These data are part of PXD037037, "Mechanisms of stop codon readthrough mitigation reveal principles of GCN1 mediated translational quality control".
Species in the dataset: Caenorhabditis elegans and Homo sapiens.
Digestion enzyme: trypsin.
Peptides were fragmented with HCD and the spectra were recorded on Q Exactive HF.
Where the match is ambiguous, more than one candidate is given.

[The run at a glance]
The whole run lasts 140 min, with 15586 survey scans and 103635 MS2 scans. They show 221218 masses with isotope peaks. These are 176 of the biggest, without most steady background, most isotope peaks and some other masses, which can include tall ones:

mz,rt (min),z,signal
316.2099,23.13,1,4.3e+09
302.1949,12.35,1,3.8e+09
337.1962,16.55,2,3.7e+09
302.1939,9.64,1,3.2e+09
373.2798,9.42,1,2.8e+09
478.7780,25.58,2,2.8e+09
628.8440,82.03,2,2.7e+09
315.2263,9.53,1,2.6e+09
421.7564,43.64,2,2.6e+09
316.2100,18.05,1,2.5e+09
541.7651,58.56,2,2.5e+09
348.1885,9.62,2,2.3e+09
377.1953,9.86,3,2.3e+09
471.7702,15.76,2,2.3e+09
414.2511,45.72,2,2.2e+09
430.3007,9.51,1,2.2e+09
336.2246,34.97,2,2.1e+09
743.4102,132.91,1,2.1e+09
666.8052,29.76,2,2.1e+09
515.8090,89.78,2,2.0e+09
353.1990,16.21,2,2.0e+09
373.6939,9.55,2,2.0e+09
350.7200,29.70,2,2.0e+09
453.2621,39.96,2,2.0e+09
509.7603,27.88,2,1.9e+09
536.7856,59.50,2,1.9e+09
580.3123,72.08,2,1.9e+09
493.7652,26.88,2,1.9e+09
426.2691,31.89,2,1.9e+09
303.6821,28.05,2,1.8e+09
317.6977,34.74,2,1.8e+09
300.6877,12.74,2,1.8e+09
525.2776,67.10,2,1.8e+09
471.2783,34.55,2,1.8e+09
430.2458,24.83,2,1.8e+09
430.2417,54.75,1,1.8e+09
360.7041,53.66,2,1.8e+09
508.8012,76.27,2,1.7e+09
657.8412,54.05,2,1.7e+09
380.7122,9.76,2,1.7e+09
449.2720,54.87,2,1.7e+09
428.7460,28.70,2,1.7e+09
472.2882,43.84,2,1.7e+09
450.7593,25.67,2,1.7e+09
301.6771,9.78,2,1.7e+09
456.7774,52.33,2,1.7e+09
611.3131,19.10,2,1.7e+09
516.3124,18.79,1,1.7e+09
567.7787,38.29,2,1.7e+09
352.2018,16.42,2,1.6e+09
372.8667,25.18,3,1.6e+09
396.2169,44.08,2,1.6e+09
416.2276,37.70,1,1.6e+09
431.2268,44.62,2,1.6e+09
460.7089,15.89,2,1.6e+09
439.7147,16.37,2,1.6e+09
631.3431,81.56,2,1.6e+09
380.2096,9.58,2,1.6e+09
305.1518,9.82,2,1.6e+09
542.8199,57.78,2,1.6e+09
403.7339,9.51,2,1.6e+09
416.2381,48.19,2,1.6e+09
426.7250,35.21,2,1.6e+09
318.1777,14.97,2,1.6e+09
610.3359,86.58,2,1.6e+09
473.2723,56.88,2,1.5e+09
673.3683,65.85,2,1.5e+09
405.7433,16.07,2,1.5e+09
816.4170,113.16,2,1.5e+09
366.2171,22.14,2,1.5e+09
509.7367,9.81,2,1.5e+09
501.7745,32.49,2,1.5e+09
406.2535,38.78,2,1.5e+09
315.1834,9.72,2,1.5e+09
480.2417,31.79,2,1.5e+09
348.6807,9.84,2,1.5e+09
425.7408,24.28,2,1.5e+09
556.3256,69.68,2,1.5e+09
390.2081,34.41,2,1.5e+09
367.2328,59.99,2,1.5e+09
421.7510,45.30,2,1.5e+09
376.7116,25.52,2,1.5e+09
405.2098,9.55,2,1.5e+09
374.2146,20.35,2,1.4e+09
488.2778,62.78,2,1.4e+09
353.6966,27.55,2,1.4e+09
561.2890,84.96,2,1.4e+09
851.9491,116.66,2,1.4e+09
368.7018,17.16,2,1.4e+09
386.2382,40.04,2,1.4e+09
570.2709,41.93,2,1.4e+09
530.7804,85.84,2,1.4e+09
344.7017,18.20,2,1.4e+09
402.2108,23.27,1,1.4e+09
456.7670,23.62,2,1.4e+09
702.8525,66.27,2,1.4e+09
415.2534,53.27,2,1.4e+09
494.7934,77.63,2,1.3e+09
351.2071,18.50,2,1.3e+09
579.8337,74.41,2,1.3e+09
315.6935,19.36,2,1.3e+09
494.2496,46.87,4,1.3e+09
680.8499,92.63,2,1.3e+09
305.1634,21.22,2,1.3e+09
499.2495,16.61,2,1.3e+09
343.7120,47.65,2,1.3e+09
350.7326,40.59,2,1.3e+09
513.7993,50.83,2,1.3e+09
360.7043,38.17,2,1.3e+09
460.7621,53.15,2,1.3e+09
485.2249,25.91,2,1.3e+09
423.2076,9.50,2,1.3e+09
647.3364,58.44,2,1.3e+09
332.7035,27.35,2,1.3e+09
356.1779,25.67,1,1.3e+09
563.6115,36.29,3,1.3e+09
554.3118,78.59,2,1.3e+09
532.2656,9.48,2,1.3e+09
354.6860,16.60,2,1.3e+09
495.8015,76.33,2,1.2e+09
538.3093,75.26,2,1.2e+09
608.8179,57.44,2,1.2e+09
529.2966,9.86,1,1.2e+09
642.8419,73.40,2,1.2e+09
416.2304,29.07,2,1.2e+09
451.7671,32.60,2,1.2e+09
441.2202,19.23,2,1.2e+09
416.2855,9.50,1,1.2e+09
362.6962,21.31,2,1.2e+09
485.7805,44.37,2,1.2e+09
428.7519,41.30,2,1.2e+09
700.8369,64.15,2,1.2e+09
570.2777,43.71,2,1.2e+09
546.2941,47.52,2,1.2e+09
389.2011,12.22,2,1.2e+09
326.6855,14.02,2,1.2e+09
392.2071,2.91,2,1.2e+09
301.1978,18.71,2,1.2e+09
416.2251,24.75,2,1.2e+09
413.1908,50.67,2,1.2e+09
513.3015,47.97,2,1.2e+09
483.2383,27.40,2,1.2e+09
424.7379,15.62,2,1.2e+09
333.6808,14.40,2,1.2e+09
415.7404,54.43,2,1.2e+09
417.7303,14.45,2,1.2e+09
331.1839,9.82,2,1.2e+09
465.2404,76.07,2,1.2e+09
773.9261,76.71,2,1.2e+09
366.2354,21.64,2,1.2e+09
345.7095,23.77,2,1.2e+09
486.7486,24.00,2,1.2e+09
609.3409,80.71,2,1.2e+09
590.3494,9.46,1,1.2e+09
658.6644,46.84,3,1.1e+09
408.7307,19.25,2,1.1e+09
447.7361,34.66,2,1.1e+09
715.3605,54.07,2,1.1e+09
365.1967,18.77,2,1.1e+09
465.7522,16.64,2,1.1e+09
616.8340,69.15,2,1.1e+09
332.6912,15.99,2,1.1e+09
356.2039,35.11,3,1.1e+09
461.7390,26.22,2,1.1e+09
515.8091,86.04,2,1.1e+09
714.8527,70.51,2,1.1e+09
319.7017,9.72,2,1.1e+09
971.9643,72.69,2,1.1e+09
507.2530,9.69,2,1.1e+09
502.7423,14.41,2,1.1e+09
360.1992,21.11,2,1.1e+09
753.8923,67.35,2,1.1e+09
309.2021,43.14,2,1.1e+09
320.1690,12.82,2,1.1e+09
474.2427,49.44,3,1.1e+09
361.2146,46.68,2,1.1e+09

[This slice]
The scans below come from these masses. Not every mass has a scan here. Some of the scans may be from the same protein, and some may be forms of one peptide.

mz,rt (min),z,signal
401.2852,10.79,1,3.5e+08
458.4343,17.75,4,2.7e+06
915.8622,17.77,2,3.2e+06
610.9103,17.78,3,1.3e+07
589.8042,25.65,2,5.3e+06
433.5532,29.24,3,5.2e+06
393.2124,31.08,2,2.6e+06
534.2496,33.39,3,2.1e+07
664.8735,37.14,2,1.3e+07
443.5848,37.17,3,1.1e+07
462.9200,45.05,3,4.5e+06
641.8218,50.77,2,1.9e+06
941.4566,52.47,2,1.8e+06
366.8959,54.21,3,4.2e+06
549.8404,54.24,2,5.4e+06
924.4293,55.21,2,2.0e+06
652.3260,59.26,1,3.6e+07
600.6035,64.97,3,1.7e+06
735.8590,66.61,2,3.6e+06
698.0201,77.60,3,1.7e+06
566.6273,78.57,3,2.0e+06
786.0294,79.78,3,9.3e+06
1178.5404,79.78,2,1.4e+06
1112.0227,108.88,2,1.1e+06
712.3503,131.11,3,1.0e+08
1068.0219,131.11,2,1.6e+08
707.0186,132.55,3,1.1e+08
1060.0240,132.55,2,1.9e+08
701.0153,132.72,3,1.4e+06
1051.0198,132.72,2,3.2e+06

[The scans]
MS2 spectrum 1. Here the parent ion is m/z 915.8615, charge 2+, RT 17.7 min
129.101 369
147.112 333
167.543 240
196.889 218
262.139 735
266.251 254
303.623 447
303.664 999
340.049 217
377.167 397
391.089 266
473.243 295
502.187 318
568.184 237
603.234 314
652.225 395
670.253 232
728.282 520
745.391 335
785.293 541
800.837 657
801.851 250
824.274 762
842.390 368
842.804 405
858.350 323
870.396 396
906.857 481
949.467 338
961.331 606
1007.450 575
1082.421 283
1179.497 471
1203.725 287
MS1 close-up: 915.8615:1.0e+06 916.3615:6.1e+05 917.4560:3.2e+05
Top candidate: DDDRTPGLHGDC(cam)DDDK, probability 0.99
From: Zinc finger protein-like 1 (ZFPL1, O95159, Homo sapiens)
Peaks accounted for:
129.101 y1-H2O
147.112 y1
262.139 y2
377.167 y3
391.089 int DC(cam)D
502.187 b4
603.234 b5
652.225 y5
785.293 b14++
800.837 y14++
824.274 y7
842.804 b15++
858.350 y15++
870.396 b8
906.857 p-H2O++
961.331 y8
1007.450 b9
1179.497 b11

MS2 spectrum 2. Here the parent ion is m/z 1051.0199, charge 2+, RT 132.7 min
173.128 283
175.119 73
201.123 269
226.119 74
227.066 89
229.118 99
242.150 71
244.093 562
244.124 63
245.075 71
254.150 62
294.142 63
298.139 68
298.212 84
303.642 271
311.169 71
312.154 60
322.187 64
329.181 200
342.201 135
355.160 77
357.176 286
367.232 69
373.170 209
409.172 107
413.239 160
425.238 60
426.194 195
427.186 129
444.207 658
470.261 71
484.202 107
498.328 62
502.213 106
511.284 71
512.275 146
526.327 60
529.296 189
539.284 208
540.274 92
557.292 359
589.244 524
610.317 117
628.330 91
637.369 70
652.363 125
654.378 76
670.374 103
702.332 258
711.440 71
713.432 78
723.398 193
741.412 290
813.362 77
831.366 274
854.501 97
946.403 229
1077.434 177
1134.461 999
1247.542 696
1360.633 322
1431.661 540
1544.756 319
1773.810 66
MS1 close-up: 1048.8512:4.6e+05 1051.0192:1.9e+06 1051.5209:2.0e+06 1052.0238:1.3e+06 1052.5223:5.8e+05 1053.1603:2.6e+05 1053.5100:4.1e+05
Top candidate: SLQDIIAILGMDELSEED(-h2o)K, probability 0.90
From: ATP synthase F(1) complex subunit beta, mitochondrial (ATP5F1B, P06576, Homo sapiens) (or a close relative)
Peaks accounted for:
173.128 a2
201.123 b2
226.119 y2-H2O
227.066 int ED(-h2o)
229.118 int DI
242.150 int LQ
244.093 int QD
245.075 int DE
298.212 int IIA
311.169 b3-H2O
312.154 b3-NH3
329.181 b3
342.201 int DII
355.160 y3-H2O
357.176 int LQD
373.170 y3
413.239 int DIIA
426.194 b4-H2O
444.207 b4
470.261 int LQDI
484.202 y4-H2O
502.213 y4
529.296 a5
539.284 b5-H2O
557.292 b5
589.244 y5
652.363 b6-H2O
670.374 b6
702.332 y6
723.398 b7-H2O
741.412 b7
813.362 y7-H2O
831.366 y7
854.501 b8
946.403 y8
1077.434 y9
1134.461 y10
1247.542 y11
1360.633 y12
1431.661 y13
1544.756 y14

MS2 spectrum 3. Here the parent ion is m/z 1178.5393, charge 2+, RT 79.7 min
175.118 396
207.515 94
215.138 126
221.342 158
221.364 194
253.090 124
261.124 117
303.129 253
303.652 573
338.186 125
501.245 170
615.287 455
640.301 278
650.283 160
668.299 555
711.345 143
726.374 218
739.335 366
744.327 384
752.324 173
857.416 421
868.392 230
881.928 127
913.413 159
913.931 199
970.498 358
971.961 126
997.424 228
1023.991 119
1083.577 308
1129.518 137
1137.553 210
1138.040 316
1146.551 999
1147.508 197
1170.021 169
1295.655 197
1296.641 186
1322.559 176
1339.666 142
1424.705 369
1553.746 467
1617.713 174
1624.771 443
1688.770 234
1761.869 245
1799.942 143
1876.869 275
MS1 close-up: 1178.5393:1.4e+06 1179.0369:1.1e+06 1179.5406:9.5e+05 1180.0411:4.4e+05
Top candidate: SSAGIDHAEEM(ox)ELLLENYYR, probability 0.99
From: Magnesium transporter MRS2 homolog, mitochondrial (MRS2, Q9HD23, Homo sapiens)
Peaks accounted for:
175.118 y1
253.090 int DH
303.129 b4
338.186 y2
501.245 y3
615.287 y4
640.301 a7
650.283 b7-H2O
668.299 b7
711.345 a8
739.335 b8
744.327 y5
857.416 y6
868.392 b9
913.413 y14++
970.498 y7
997.424 b10
1083.577 y8
1170.021 p-NH3++
1295.655 y10-CH4SO
1424.705 y11-CH4SO
1553.746 y12-CH4SO
1688.770 y13
1876.869 y15-CH4SO

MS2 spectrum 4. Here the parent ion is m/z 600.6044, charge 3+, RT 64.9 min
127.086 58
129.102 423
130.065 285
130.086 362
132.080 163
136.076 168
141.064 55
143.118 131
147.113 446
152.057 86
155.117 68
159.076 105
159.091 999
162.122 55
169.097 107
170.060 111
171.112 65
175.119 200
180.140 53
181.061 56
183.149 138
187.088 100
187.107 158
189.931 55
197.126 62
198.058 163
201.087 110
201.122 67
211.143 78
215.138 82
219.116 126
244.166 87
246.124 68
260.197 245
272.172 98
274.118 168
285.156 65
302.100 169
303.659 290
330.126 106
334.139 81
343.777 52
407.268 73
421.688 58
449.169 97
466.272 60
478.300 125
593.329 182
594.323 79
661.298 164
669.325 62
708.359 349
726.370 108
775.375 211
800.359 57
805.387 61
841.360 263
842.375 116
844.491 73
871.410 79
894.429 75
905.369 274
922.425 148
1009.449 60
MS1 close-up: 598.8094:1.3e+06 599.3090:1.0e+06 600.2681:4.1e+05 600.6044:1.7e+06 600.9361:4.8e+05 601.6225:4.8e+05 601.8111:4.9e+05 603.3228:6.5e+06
Top candidate: M(ox)VREEEDWDDAFIK selected as M+1, probability 0.99
From: Zinc finger CCHC domain-containing protein 12 (ZCCHC12, Q6PEW1, Homo sapiens)
Peaks accounted for:
129.102 y1-H2O
130.086 y1-NH3
147.113 y1
159.091 imm. W
219.116 a2
260.197 y2
302.100 int DDA
334.139 int DAF
407.268 y3
449.169 int DDAF
478.300 y4
593.329 y5
661.298 b5
708.359 y6
894.429 y7
905.369 b7
1009.449 y8

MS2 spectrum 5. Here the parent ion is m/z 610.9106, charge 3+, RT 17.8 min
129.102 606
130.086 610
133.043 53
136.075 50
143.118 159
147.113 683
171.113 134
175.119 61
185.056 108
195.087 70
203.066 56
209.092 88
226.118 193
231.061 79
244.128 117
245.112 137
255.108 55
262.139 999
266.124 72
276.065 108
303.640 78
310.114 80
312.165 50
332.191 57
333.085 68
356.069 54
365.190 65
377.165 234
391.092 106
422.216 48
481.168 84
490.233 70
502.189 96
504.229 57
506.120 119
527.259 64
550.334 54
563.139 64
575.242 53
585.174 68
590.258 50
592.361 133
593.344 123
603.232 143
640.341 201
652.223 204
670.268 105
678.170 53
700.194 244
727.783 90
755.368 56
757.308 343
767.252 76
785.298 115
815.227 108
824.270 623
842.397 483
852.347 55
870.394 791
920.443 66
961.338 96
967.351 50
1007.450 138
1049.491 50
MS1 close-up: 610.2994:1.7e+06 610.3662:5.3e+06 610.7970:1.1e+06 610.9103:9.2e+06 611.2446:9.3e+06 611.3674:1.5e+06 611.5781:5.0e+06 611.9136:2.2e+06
The same neutral mass as scan 1, at another charge and at about the same time. Shared peaks include that scan's b9, b14++, y1, y2, y3, y5, y7 and y8.
Top candidate: DDDRTPGLHGDC(cam)DDDK, probability 0.99
From: Zinc finger protein-like 1 (ZFPL1, O95159, Homo sapiens)
Peaks accounted for:
129.102 y1-H2O
130.086 y1-NH3
133.043 imm. C(cam)
143.118 int GL-CO
147.113 y1
171.113 int GL
195.087 int HG
203.066 a2
231.061 b2
244.128 y2-H2O
245.112 y2-NH3
262.139 y2
276.065 int DC(cam)
310.114 int HGD
333.085 int GDC(cam)
365.190 int GLHG
377.165 y3
391.092 int DC(cam)D
481.168 y8++
502.189 b4
504.229 b9++
506.120 int DC(cam)DD
575.242 a5
590.258 b11++
603.232 b5
652.223 y5
670.268 b12++
727.783 b13++
757.308 b7
767.252 y6
785.298 b14++
824.270 y7
842.397 a8
870.394 b8
961.338 y8
1007.450 b9

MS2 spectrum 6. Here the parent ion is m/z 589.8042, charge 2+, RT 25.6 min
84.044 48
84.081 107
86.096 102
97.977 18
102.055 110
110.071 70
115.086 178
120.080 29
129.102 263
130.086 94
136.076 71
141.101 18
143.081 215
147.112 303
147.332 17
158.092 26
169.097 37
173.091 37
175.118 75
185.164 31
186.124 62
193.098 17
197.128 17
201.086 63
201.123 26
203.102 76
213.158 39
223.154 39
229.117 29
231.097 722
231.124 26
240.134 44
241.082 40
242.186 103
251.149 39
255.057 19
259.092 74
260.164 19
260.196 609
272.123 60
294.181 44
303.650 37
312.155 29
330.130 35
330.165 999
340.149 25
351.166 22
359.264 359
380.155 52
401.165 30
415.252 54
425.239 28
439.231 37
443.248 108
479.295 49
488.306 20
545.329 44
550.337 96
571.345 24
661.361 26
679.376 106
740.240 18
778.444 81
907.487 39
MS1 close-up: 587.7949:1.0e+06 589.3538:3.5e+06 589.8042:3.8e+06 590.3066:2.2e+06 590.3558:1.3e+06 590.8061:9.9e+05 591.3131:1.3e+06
Top candidate: AAEEVEAK(cam)FK, probability 0.90
From: MICOS complex subunit MIC19 (CHCHD3, Q9NX63, Homo sapiens)
Peaks accounted for:
84.044 imm. E-H2O
84.081 imm. K-NH3
102.055 imm. E
115.086 a2
120.080 imm. F
129.102 y1-H2O
130.086 y1-NH3
143.081 b2
147.112 y1
272.123 b3
294.181 y2
330.130 int AEE
401.165 b4
479.295 y3
550.337 y4
661.361 y5-H2O
679.376 y5
778.444 y6
907.487 y7

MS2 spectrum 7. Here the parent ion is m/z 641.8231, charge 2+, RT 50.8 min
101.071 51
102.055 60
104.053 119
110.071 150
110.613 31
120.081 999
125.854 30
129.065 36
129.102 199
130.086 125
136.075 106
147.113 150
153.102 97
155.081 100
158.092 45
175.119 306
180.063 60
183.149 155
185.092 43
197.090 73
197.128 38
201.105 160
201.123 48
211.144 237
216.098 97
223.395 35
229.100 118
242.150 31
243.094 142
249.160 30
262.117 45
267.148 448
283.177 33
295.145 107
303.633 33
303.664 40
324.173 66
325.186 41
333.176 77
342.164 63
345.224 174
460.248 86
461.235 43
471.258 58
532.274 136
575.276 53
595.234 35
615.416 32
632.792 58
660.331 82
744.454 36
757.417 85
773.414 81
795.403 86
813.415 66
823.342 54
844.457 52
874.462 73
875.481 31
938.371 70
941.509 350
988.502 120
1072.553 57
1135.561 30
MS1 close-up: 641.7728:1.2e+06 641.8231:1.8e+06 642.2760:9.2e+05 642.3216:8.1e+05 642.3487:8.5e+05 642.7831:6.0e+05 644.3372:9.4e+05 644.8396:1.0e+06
Top candidate: FFNTLQAQGEK, probability 0.99
From: Zinc finger CCHC domain-containing protein 12 (ZCCHC12, Q6PEW1, Homo sapiens) (or a close relative)
Peaks accounted for:
101.071 imm. Q
102.055 imm. E
120.081 imm. F
129.102 y1-H2O
130.086 y1-NH3
147.113 y1
267.148 a2
295.145 b2
333.176 y3
461.235 y4
532.274 y5
660.331 y6
773.414 y7
874.462 y8
988.502 y9
1135.561 y10

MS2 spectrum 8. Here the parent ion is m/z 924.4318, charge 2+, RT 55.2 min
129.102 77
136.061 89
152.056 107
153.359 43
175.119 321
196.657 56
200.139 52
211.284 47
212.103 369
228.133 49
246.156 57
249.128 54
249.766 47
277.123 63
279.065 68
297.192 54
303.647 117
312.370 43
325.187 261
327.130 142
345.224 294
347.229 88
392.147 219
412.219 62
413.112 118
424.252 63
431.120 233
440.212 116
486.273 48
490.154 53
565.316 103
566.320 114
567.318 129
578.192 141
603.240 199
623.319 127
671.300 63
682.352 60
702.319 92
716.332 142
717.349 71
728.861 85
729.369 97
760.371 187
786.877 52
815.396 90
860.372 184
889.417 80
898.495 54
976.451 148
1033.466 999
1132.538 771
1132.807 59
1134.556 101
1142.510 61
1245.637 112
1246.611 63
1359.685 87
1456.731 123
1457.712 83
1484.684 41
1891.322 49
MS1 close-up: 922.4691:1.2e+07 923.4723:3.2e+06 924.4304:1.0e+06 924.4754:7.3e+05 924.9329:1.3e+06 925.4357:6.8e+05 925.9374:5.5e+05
Top candidate: IM(diox)DPNIVGSEHYDVAR, probability 0.90
From: ATP synthase F(1) complex subunit beta, mitochondrial (ATP5F1B, P06576, Homo sapiens)
Peaks accounted for:
175.119 y1
200.139 int NI-CO
212.103 int PN
228.133 int NI
246.156 y2
249.128 a2
277.123 b2
279.065 int M(diox)D
325.187 int PNI
327.130 int DPN
345.224 y3
392.147 b3
424.252 int PNIV
440.212 int DPNI
603.240 b5
623.319 y5
716.332 b6
728.861 y13++
729.369 y13++ iso1
760.371 y6
815.396 b7
889.417 y7
976.451 y8
1033.466 y9
1132.538 y10
1245.637 y11
1359.685 y12
1456.731 y13

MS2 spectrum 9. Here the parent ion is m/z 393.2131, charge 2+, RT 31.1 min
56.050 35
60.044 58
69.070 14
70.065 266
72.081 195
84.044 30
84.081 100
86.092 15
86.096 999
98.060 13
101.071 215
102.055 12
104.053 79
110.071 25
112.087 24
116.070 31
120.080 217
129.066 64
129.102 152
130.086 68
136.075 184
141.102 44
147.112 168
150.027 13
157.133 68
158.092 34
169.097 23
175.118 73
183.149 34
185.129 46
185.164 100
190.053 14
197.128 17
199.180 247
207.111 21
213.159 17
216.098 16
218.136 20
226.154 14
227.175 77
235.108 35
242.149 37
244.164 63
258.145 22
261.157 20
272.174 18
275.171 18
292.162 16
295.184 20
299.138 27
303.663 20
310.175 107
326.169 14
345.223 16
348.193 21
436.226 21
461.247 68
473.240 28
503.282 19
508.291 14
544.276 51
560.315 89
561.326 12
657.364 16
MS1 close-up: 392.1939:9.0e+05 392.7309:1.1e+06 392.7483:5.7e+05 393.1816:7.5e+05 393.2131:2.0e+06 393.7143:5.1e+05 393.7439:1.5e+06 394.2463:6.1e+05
Top candidate: GALAYYK, probability 0.99
From: RNA polymerase-associated protein CTR9 homolog (CTR9, Q6PD62, Homo sapiens)
Peaks accounted for:
84.081 imm. K-NH3
86.096 imm. L/I
101.071 a2
129.066 b2
129.102 y1-H2O
130.086 y1-NH3
136.075 imm. Y
147.112 y1
157.133 int AL-CO
185.129 int AL
207.111 int AY-CO
235.108 int AY
242.149 b3
310.175 y2
348.193 int LAY
473.240 y3
544.276 y4
657.364 y5

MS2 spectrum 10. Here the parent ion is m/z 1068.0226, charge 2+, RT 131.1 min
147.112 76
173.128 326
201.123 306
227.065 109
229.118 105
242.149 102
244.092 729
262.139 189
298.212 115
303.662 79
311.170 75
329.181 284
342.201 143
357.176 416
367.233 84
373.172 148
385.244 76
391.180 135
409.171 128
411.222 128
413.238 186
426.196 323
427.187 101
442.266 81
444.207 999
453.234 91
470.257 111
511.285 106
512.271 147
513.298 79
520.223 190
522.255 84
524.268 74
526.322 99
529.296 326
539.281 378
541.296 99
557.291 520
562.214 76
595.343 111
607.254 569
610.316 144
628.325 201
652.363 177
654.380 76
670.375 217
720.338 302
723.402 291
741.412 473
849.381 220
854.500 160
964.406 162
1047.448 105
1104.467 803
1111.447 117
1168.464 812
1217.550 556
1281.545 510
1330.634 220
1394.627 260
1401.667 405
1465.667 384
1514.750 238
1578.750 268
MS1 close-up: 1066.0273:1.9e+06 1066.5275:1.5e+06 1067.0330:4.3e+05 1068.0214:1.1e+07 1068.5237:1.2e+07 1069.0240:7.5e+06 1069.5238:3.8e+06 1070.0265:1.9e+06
Relative to scan 2, this peptide measures about 34.01 Da heavier. Shared peaks include that scan's b2, b3, b4, b5, b6, b7 and b8. Moved by the same mass: that scan's y9 to 1111.447, y10 to 1168.464, y11 to 1281.545, y12 to 1394.627, y13 to 1465.667.
Top candidate: SLQDIIAILGM(ox)DELSEEDK, probability 0.99
From: ATP synthase F(1) complex subunit beta, mitochondrial (ATP5F1B, P06576, Homo sapiens) (or a close relative)
Peaks accounted for:
147.112 y1
173.128 a2
201.123 b2
229.118 int DI
242.149 int LQ
244.092 int QD
262.139 y2
298.212 int IIA
311.170 b3-H2O
329.181 b3
342.201 int DII
357.176 int LQD
373.172 y3-H2O
391.180 y3
413.238 int DIIA
426.196 b4-H2O
444.207 b4
470.257 int LQDI
520.223 y4
529.296 a5
539.281 b5-H2O
557.291 b5
607.254 y5
652.363 b6-H2O
670.375 b6
720.338 y6
723.402 b7-H2O
741.412 b7
849.381 y7
854.500 b8
964.406 y8
1047.448 y9-CH4SO
1104.467 y10-CH4SO
1111.447 y9
1168.464 y10
1217.550 y11-CH4SO
1281.545 y11
1330.634 y12-CH4SO
1394.627 y12
1401.667 y13-CH4SO
1465.667 y13
1514.750 y14-CH4SO
1578.750 y14

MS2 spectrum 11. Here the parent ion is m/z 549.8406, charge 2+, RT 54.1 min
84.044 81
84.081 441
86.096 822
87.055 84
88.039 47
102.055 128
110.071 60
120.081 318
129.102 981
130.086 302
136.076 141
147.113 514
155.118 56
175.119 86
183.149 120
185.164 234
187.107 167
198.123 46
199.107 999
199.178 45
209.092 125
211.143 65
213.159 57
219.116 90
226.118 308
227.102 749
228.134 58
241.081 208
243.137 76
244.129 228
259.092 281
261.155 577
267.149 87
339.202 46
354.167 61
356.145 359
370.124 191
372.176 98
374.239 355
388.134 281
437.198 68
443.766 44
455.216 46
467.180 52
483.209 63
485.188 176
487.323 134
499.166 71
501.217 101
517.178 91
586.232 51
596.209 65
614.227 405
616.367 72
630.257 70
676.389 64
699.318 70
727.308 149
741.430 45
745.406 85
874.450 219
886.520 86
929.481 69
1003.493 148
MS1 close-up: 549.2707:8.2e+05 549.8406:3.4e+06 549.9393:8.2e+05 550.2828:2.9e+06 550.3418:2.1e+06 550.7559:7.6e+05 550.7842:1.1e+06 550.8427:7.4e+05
Top candidate: no confident match

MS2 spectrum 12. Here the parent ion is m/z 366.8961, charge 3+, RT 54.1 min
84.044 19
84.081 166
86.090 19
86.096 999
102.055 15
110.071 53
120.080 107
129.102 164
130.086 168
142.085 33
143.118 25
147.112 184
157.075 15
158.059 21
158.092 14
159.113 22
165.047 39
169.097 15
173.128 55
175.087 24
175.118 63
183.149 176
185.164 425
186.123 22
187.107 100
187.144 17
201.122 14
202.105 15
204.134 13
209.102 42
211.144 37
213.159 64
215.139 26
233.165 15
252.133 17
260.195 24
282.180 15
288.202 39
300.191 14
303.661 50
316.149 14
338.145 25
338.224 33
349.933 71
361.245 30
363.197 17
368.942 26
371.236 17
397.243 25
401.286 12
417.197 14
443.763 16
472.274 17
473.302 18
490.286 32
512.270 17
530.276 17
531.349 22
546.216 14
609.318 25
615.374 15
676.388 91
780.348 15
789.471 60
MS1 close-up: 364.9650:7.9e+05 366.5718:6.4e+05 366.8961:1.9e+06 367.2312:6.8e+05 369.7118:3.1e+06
Top candidate: LVPLK(cm)ETIK, probability 0.75 or something else, probability 0.25
From: ATP synthase F(1) complex subunit beta, mitochondrial (ATP5F1B, P06576, Homo sapiens), if the peptide is right
Peaks accounted for:
84.044 imm. E-H2O
84.081 imm. K-NH3
86.096 imm. L/I
102.055 imm. E
129.102 y1-H2O
130.086 y1-NH3
147.112 y1
183.149 int PL-CO
185.164 a2
187.144 int TI-CO
211.144 int PL
213.159 b2
215.139 int TI
260.195 y2
300.191 int LK(cm)
316.149 int K(cm)E
361.245 y3
397.243 int PLK(cm)
417.197 int K(cm)ET
443.763 y7++
472.274 y4-H2O
490.286 y4
676.388 y5
789.471 y6

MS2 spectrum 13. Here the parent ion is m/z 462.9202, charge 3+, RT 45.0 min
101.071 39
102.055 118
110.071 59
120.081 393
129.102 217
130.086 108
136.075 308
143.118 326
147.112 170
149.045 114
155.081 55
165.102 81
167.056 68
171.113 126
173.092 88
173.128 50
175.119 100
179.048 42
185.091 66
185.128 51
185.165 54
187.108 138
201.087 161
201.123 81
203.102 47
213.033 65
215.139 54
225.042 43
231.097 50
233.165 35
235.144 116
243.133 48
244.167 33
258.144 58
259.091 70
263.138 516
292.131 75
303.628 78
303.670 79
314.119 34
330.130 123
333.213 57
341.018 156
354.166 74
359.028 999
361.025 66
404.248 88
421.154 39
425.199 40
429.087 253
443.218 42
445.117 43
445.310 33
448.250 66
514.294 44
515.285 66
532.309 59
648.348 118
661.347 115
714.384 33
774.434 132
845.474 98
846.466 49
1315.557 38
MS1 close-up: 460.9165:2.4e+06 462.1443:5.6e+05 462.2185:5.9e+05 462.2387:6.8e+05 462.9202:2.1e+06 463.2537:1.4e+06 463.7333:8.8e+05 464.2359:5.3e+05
Top candidate: VAEELALEQAK(cm)K, probability 0.75 or something else, probability 0.25
From: MICOS complex subunit MIC19 (CHCHD3, Q9NX63, Homo sapiens), if the peptide is right
Peaks accounted for:
101.071 imm. Q
102.055 imm. E
129.102 y1-H2O
130.086 y1-NH3
143.118 a2
147.112 y1
171.113 b2
258.144 y4-NH3++
333.213 y2
404.248 y3
514.294 y4-H2O
515.285 y4-NH3
532.309 y4
661.347 y5
774.434 y6
845.474 y7

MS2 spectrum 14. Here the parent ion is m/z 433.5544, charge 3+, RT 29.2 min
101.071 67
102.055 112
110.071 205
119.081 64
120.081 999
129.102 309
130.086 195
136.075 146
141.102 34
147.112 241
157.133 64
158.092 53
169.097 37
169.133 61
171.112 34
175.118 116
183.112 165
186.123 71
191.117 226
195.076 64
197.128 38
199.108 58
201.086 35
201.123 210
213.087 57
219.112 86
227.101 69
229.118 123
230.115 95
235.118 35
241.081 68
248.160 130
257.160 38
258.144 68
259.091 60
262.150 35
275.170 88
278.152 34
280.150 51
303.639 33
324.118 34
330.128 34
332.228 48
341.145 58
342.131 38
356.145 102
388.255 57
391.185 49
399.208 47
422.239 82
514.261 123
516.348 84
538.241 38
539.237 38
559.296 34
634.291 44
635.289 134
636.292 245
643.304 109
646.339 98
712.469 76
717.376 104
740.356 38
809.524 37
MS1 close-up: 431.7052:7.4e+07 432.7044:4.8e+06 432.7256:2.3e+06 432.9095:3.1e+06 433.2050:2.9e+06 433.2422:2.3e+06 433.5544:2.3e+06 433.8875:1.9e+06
Top candidate: ERLDEPHFGAK, probability 0.99
From: Protein phosphatase 1L (PPM1L, Q5SGD2, Homo sapiens)
Peaks accounted for:
102.055 a1
110.071 imm. H
120.081 imm. F
129.102 y1-H2O
130.086 y1-NH3
147.112 y1
191.117 b3-H2O++
199.108 int EP-CO
201.123 y2-NH3
227.101 int EP
229.118 int LD
235.118 int PH
257.160 y3-H2O
258.144 y3-NH3
275.170 y3
280.150 y5++
324.118 int DEP-H2O
342.131 int DEP
422.239 y4
514.261 b4
559.296 y5
643.304 b5
740.356 b6

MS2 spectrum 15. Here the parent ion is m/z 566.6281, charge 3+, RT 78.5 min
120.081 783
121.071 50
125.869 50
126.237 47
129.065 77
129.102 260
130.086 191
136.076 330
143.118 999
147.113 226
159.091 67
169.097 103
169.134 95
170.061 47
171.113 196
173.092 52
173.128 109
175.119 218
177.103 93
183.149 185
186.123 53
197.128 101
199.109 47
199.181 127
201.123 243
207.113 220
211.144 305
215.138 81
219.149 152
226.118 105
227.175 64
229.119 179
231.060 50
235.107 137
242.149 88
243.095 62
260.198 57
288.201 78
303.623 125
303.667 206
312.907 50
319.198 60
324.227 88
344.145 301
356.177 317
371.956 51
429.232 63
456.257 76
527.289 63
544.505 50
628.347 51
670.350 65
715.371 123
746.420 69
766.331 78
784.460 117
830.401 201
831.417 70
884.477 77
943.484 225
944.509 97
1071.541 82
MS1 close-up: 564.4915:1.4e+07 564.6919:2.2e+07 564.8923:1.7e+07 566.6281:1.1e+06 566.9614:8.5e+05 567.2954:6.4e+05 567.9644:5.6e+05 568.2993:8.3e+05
Top candidate: GILDDLQLDSTAHTAK, probability 0.99
From: Centrosome-associated protein 350 (CEP350, Q5VT06, Homo sapiens)
Peaks accounted for:
129.102 y1-H2O
130.086 y1-NH3
143.118 a2
147.113 y1
171.113 b2
201.123 y2-NH3
319.198 y3
344.145 int LDD
456.257 y4
527.289 y5
628.347 y6
715.371 y7
830.401 y8
943.484 y9
1071.541 y10

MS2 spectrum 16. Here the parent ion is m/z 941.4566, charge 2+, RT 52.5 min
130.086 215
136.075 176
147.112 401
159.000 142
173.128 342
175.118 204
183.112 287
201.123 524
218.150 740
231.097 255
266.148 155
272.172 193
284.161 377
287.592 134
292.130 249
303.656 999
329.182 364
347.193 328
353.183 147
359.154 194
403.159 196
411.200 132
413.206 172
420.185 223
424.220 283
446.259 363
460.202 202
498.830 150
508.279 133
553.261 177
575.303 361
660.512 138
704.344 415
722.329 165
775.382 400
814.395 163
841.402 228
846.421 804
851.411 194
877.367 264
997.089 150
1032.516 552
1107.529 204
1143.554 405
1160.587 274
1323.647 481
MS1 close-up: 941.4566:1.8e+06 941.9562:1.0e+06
Top candidate: VTTEQYQK(cm)AAEEVEAK, probability 0.75 or something else, probability 0.25
From: MICOS complex subunit MIC19 (CHCHD3, Q9NX63, Homo sapiens), if the peptide is right
Peaks accounted for:
130.086 y1-NH3
136.075 imm. Y
147.112 y1
173.128 a2
183.112 b2-H2O
201.123 b2
218.150 y2
231.097 int TE
284.161 b3-H2O
292.130 int QY
329.182 y3-H2O
347.193 y3
359.154 int TEQ
413.206 b4-H2O
420.185 int QYQ
446.259 y4
460.202 int TTEQ
575.303 y5
704.344 y6
722.329 b6
775.382 y7
841.402 y14++
846.421 y8
1032.516 y9
1107.529 b9
1143.554 y10-NH3
1160.587 y10
1323.647 y11

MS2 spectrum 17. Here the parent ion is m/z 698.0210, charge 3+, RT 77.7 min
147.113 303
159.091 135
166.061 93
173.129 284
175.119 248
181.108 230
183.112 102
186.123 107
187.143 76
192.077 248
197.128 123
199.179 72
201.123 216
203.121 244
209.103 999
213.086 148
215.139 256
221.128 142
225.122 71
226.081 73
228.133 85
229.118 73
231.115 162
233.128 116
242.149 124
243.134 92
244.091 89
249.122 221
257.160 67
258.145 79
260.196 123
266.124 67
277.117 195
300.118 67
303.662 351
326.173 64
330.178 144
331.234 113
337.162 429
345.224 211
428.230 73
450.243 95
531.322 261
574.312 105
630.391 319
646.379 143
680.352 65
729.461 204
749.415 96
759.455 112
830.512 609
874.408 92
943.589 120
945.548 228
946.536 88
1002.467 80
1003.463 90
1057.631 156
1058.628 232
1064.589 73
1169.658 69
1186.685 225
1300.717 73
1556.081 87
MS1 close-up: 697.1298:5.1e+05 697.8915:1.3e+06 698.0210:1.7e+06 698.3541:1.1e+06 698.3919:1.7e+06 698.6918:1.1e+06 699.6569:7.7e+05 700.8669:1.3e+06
Top candidate: VTFEADENENITVVK(cm)GIR, probability 0.75 or something else, probability 0.25
From: MICOS complex subunit MIC19 (CHCHD3, Q9NX63, Homo sapiens), if the peptide is right
Peaks accounted for:
173.129 a2
175.119 y1
183.112 b2-H2O
201.123 b2
330.178 b3-H2O
345.224 y3
531.322 y4
630.391 y5
729.461 y6
830.512 y7
943.589 y8
1057.631 y9
1169.658 y10-NH3
1186.685 y10
1300.717 y11

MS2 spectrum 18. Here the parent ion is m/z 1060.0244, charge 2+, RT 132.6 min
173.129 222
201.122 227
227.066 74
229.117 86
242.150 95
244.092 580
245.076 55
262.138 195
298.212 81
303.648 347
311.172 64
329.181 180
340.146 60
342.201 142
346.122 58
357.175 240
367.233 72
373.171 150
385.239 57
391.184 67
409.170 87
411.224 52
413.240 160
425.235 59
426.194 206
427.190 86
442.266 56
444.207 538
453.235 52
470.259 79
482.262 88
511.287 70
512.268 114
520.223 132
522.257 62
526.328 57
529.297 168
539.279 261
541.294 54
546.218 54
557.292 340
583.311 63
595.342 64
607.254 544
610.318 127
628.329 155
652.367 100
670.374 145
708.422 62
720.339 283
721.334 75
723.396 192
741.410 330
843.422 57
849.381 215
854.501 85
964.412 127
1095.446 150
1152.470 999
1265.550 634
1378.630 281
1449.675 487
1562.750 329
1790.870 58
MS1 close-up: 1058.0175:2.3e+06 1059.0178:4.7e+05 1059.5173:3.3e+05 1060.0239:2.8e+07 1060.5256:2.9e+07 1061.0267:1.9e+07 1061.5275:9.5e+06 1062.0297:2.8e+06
Relative to scan 10, this peptide measures about 16.00 Da lighter. Recurring here: that scan's b8, y2, y3, y4, y5, y6, y7 and y8. Shifted by that mass: that scan's y9 to 1095.446, y10 to 1152.470, y11 to 1265.550, y12 to 1378.630, y13 to 1449.675.
Top candidate: SLQDIIAILGMDELSEEDK, probability 0.99
From: ATP synthase F(1) complex subunit beta, mitochondrial (ATP5F1B, P06576, Homo sapiens) (or a close relative)
Peaks accounted for:
173.129 a2
201.122 b2
227.066 int DE-H2O
229.117 int DI
242.150 int LQ
244.092 int QD
245.076 int DE
262.138 y2
298.212 int IIA
311.172 b3-H2O
329.181 b3
342.201 int DII
346.122 int SEE
357.175 int LQD
373.171 y3-H2O
391.184 y3
413.240 int DIIA
426.194 b4-H2O
444.207 b4
470.259 int LQDI
520.223 y4
529.297 a5
539.279 b5-H2O
557.292 b5
607.254 y5
652.367 b6-H2O
670.374 b6
720.339 y6
723.396 b7-H2O
741.410 b7
849.381 y7
854.501 b8
964.412 y8
1095.446 y9
1152.470 y10
1265.550 y11
1378.630 y12
1449.675 y13
1562.750 y14
1790.870 y16

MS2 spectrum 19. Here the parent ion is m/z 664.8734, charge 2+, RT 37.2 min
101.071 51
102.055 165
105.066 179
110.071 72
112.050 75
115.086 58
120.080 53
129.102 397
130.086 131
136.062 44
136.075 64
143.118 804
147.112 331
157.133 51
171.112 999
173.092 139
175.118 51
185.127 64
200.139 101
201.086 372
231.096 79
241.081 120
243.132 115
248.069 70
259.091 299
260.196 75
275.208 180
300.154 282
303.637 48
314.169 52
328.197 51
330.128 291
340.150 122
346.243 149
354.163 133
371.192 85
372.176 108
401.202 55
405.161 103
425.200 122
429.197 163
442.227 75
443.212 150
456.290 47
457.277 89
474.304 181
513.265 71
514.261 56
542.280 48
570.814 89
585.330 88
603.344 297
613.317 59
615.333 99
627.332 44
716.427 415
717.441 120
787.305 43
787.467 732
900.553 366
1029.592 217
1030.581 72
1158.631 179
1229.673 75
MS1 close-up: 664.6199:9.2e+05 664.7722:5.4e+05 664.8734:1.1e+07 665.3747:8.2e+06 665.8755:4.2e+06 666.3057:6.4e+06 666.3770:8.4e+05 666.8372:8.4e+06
Top candidate: VAEELALEQAKK, probability 0.99
From: MICOS complex subunit MIC19 (CHCHD3, Q9NX63, Homo sapiens)
Peaks accounted for:
101.071 imm. Q
102.055 imm. E
129.102 y1-H2O
130.086 y1-NH3
143.118 a2
147.112 y1
157.133 int LA-CO
171.112 b2
173.092 int AE-CO
185.127 int LA
200.139 int AK
201.086 int AE
231.096 int EE-CO
241.081 int EE-H2O
243.132 int EL
259.091 int EE
275.208 y2
300.154 b3
314.169 int ELA
328.197 int QAK
330.128 int AEE
346.243 y3
354.163 int EEL-H2O
371.192 int LEQ
372.176 int EEL
401.202 a4
429.197 b4
442.227 int ALEQ
443.212 int AEEL
456.290 y4-H2O
457.277 y4-NH3
474.304 y4
542.280 b5
570.814 y10-H2O++
585.330 y5-H2O
603.344 y5
613.317 b6
615.333 y11++
716.427 y6
787.467 y7
900.553 y8
1029.592 y9
1158.631 y10
1229.673 y11

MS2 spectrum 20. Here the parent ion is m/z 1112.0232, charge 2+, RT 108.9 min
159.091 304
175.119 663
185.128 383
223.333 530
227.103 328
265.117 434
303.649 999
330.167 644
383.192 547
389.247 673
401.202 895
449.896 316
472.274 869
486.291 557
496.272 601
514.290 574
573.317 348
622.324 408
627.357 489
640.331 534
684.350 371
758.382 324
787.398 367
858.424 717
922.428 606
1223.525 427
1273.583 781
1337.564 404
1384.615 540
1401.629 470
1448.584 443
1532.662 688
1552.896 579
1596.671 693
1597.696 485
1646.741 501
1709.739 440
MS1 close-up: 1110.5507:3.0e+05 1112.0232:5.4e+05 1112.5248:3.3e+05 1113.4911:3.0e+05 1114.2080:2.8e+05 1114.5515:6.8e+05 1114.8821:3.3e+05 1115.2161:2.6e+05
Top candidate: LASEILMQNWDAAM(ox)EDLTR, probability 0.99
From: Eukaryotic translation initiation factor 3 subunit E (EIF3E, P60228, Homo sapiens)
Peaks accounted for:
159.091 imm. W
175.119 y1
185.128 b2
383.192 b4-H2O
389.247 y3
401.202 b4
486.291 a5
496.272 b5-H2O
514.290 b5
858.424 y8-CH4SO
922.428 y8
1223.525 y10
1273.583 y11-CH4SO
1337.564 y11
1401.629 y12-CH4SO
1448.584 y12-NH3
1596.671 y13
1709.739 y14

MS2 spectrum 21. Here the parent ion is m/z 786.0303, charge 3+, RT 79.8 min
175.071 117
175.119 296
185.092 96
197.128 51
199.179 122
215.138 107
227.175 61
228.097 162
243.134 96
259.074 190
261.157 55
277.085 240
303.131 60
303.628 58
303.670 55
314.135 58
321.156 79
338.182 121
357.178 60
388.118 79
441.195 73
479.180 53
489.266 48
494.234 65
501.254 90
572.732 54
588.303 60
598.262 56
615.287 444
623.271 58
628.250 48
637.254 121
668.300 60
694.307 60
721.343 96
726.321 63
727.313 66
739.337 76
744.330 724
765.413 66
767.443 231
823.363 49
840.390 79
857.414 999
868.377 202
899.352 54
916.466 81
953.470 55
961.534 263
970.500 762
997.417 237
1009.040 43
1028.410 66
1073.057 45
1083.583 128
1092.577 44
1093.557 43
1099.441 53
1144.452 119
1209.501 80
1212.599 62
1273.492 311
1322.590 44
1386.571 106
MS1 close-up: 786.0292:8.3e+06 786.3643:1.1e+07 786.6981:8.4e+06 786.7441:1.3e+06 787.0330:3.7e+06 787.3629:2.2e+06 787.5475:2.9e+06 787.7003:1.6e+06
The same neutral mass as scan 3, in a different charge state and at about the same time. Shared peaks include scan 3's b10, y1, y2, y4, y5, y6, y7 and y8.
Top candidate: SSAGIDHAEEM(ox)ELLLENYYR, probability 0.99
From: Magnesium transporter MRS2 homolog, mitochondrial (MRS2, Q9HD23, Homo sapiens)
Peaks accounted for:
175.071 b2
175.119 y1
199.179 int LL-CO
215.138 int EL-CO
227.175 int LL
228.097 b3-H2O
243.134 int EL
259.074 int EM(ox)-H2O
277.085 int EM(ox)
303.131 b4
321.156 y2-NH3
338.182 y2
357.178 int LEN
572.732 b11++
598.262 y4-NH3
615.287 y4
628.250 b12-H2O++
637.254 b12++
668.300 b7
726.321 y5-H2O
739.337 b8
744.330 y5
840.390 y6-NH3
857.414 y6
868.377 b9
953.470 y7-NH3
970.500 y7
997.417 b10
1083.583 y8
1144.452 b11
1209.501 b12-CH4SO
1273.492 b12
1322.590 b13-CH4SO
1386.571 b13
Likely co-fragmented peptide: TTEM(ox)MPVYLDLNK/2 at m/z 785.88, with y2 261.157, b4 479.180, y4 489.266, y6 765.413, y8 961.534, y9 1092.577

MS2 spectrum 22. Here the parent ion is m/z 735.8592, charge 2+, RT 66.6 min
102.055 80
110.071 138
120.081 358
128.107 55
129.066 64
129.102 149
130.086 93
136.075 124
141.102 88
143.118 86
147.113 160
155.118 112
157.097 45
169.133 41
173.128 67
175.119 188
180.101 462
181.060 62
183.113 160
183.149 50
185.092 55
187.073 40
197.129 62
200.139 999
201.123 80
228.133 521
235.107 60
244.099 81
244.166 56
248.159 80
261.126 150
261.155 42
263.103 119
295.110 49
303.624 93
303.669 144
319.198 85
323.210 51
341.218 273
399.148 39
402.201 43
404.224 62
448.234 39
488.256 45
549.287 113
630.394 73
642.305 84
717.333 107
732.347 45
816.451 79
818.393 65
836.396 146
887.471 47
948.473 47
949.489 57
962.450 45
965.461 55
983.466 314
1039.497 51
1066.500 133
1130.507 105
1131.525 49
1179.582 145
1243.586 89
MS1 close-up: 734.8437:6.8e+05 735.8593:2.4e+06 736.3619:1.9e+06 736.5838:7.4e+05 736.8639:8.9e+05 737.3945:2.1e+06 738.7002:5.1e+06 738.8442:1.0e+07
Top candidate: NILM(ox)FTGETEATK, probability 0.99
From: RNA polymerase-associated protein CTR9 homolog (CTR9, Q6PD62, Homo sapiens)
Peaks accounted for:
102.055 imm. E
120.081 imm. F
129.102 y1-H2O
130.086 y1-NH3
147.113 y1
187.073 int GE
200.139 a2
228.133 b2
248.159 y2
261.126 int LM(ox)
295.110 int M(ox)F
319.198 y3
323.210 b3-H2O
341.218 b3
448.234 y4
488.256 b4
549.287 y5
717.333 y7-H2O
818.393 y8-H2O
836.396 y8
965.461 y9-H2O
983.466 y9
1066.500 y10-CH4SO
1130.507 y10
1179.582 y11-CH4SO
1243.586 y11

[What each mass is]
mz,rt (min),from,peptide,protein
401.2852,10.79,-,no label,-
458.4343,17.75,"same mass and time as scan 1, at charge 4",DDDRTPGLHGDC(cam)DDDK,ZFPL1
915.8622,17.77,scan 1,DDDRTPGLHGDC(cam)DDDK,ZFPL1
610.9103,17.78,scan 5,DDDRTPGLHGDC(cam)DDDK,ZFPL1
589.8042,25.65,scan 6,AAEEVEAK(cam)FK,CHCHD3
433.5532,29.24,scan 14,ERLDEPHFGAK,PPM1L
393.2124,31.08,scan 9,GALAYYK,CTR9
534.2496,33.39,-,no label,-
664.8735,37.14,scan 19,VAEELALEQAKK,CHCHD3
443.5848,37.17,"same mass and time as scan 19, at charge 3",VAEELALEQAKK,CHCHD3
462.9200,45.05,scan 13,VAEELALEQAK(cm)K (uncertain),"CHCHD3, if the peptide is right"
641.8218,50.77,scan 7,FFNTLQAQGEK,ZCCHC12 (or a close relative)
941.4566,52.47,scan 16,VTTEQYQK(cm)AAEEVEAK (uncertain),"CHCHD3, if the peptide is right"
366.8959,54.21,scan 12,LVPLK(cm)ETIK (uncertain),"ATP5F1B, if the peptide is right"
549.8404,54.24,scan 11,no label,-
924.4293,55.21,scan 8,IM(diox)DPNIVGSEHYDVAR,ATP5F1B
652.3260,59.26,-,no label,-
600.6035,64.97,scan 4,M(ox)VREEEDWDDAFIK selected as M+1,ZCCHC12
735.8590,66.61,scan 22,NILM(ox)FTGETEATK,CTR9
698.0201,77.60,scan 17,VTFEADENENITVVK(cm)GIR (uncertain),"CHCHD3, if the peptide is right"
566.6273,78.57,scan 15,GILDDLQLDSTAHTAK,CEP350
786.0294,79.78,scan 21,SSAGIDHAEEM(ox)ELLLENYYR,MRS2
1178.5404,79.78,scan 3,SSAGIDHAEEM(ox)ELLLENYYR,MRS2
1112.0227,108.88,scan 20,LASEILMQNWDAAM(ox)EDLTR,EIF3E
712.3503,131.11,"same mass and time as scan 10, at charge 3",SLQDIIAILGM(ox)DELSEEDK,ATP5F1B (or a close relative)
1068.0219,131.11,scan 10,SLQDIIAILGM(ox)DELSEEDK,ATP5F1B (or a close relative)
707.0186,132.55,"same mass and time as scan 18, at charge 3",SLQDIIAILGMDELSEEDK,ATP5F1B (or a close relative)
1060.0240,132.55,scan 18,SLQDIIAILGMDELSEEDK,ATP5F1B (or a close relative)
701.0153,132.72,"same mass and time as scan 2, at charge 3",SLQDIIAILGMDELSEED(-h2o)K,ATP5F1B (or a close relative)
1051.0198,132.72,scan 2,SLQDIIAILGMDELSEED(-h2o)K,ATP5F1B (or a close relative)

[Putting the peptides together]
- Scans 2, 8, 10 and 18: 2 peptides of ATP synthase F(1) complex subunit beta, mitochondrial (ATP5F1B, P06576, Homo sapiens). These scans cover residues 407-422 and 433-451 of its 529 residues. 1 of the peptides could also come from a close relative. Scan 12 may belong here too.
- Scans 4 and 7: 2 peptides of Zinc finger CCHC domain-containing protein 12 (ZCCHC12, Q6PEW1, Homo sapiens). These scans cover residues 134-144 and 215-228 of its 402 residues. 1 of the peptides could also come from a close relative.
- Scans 6 and 19: 2 peptides of MICOS complex subunit MIC19 (CHCHD3, Q9NX63, Homo sapiens). These scans cover residues 66-77 and 166-175 of its 227 residues. Scans 13, 16 and 17 may belong here too.
- Scans 9 and 22: 2 peptides of RNA polymerase-associated protein CTR9 homolog (CTR9, Q6PD62, Homo sapiens). These scans cover residues 181-187 and 887-899 of its 1173 residues.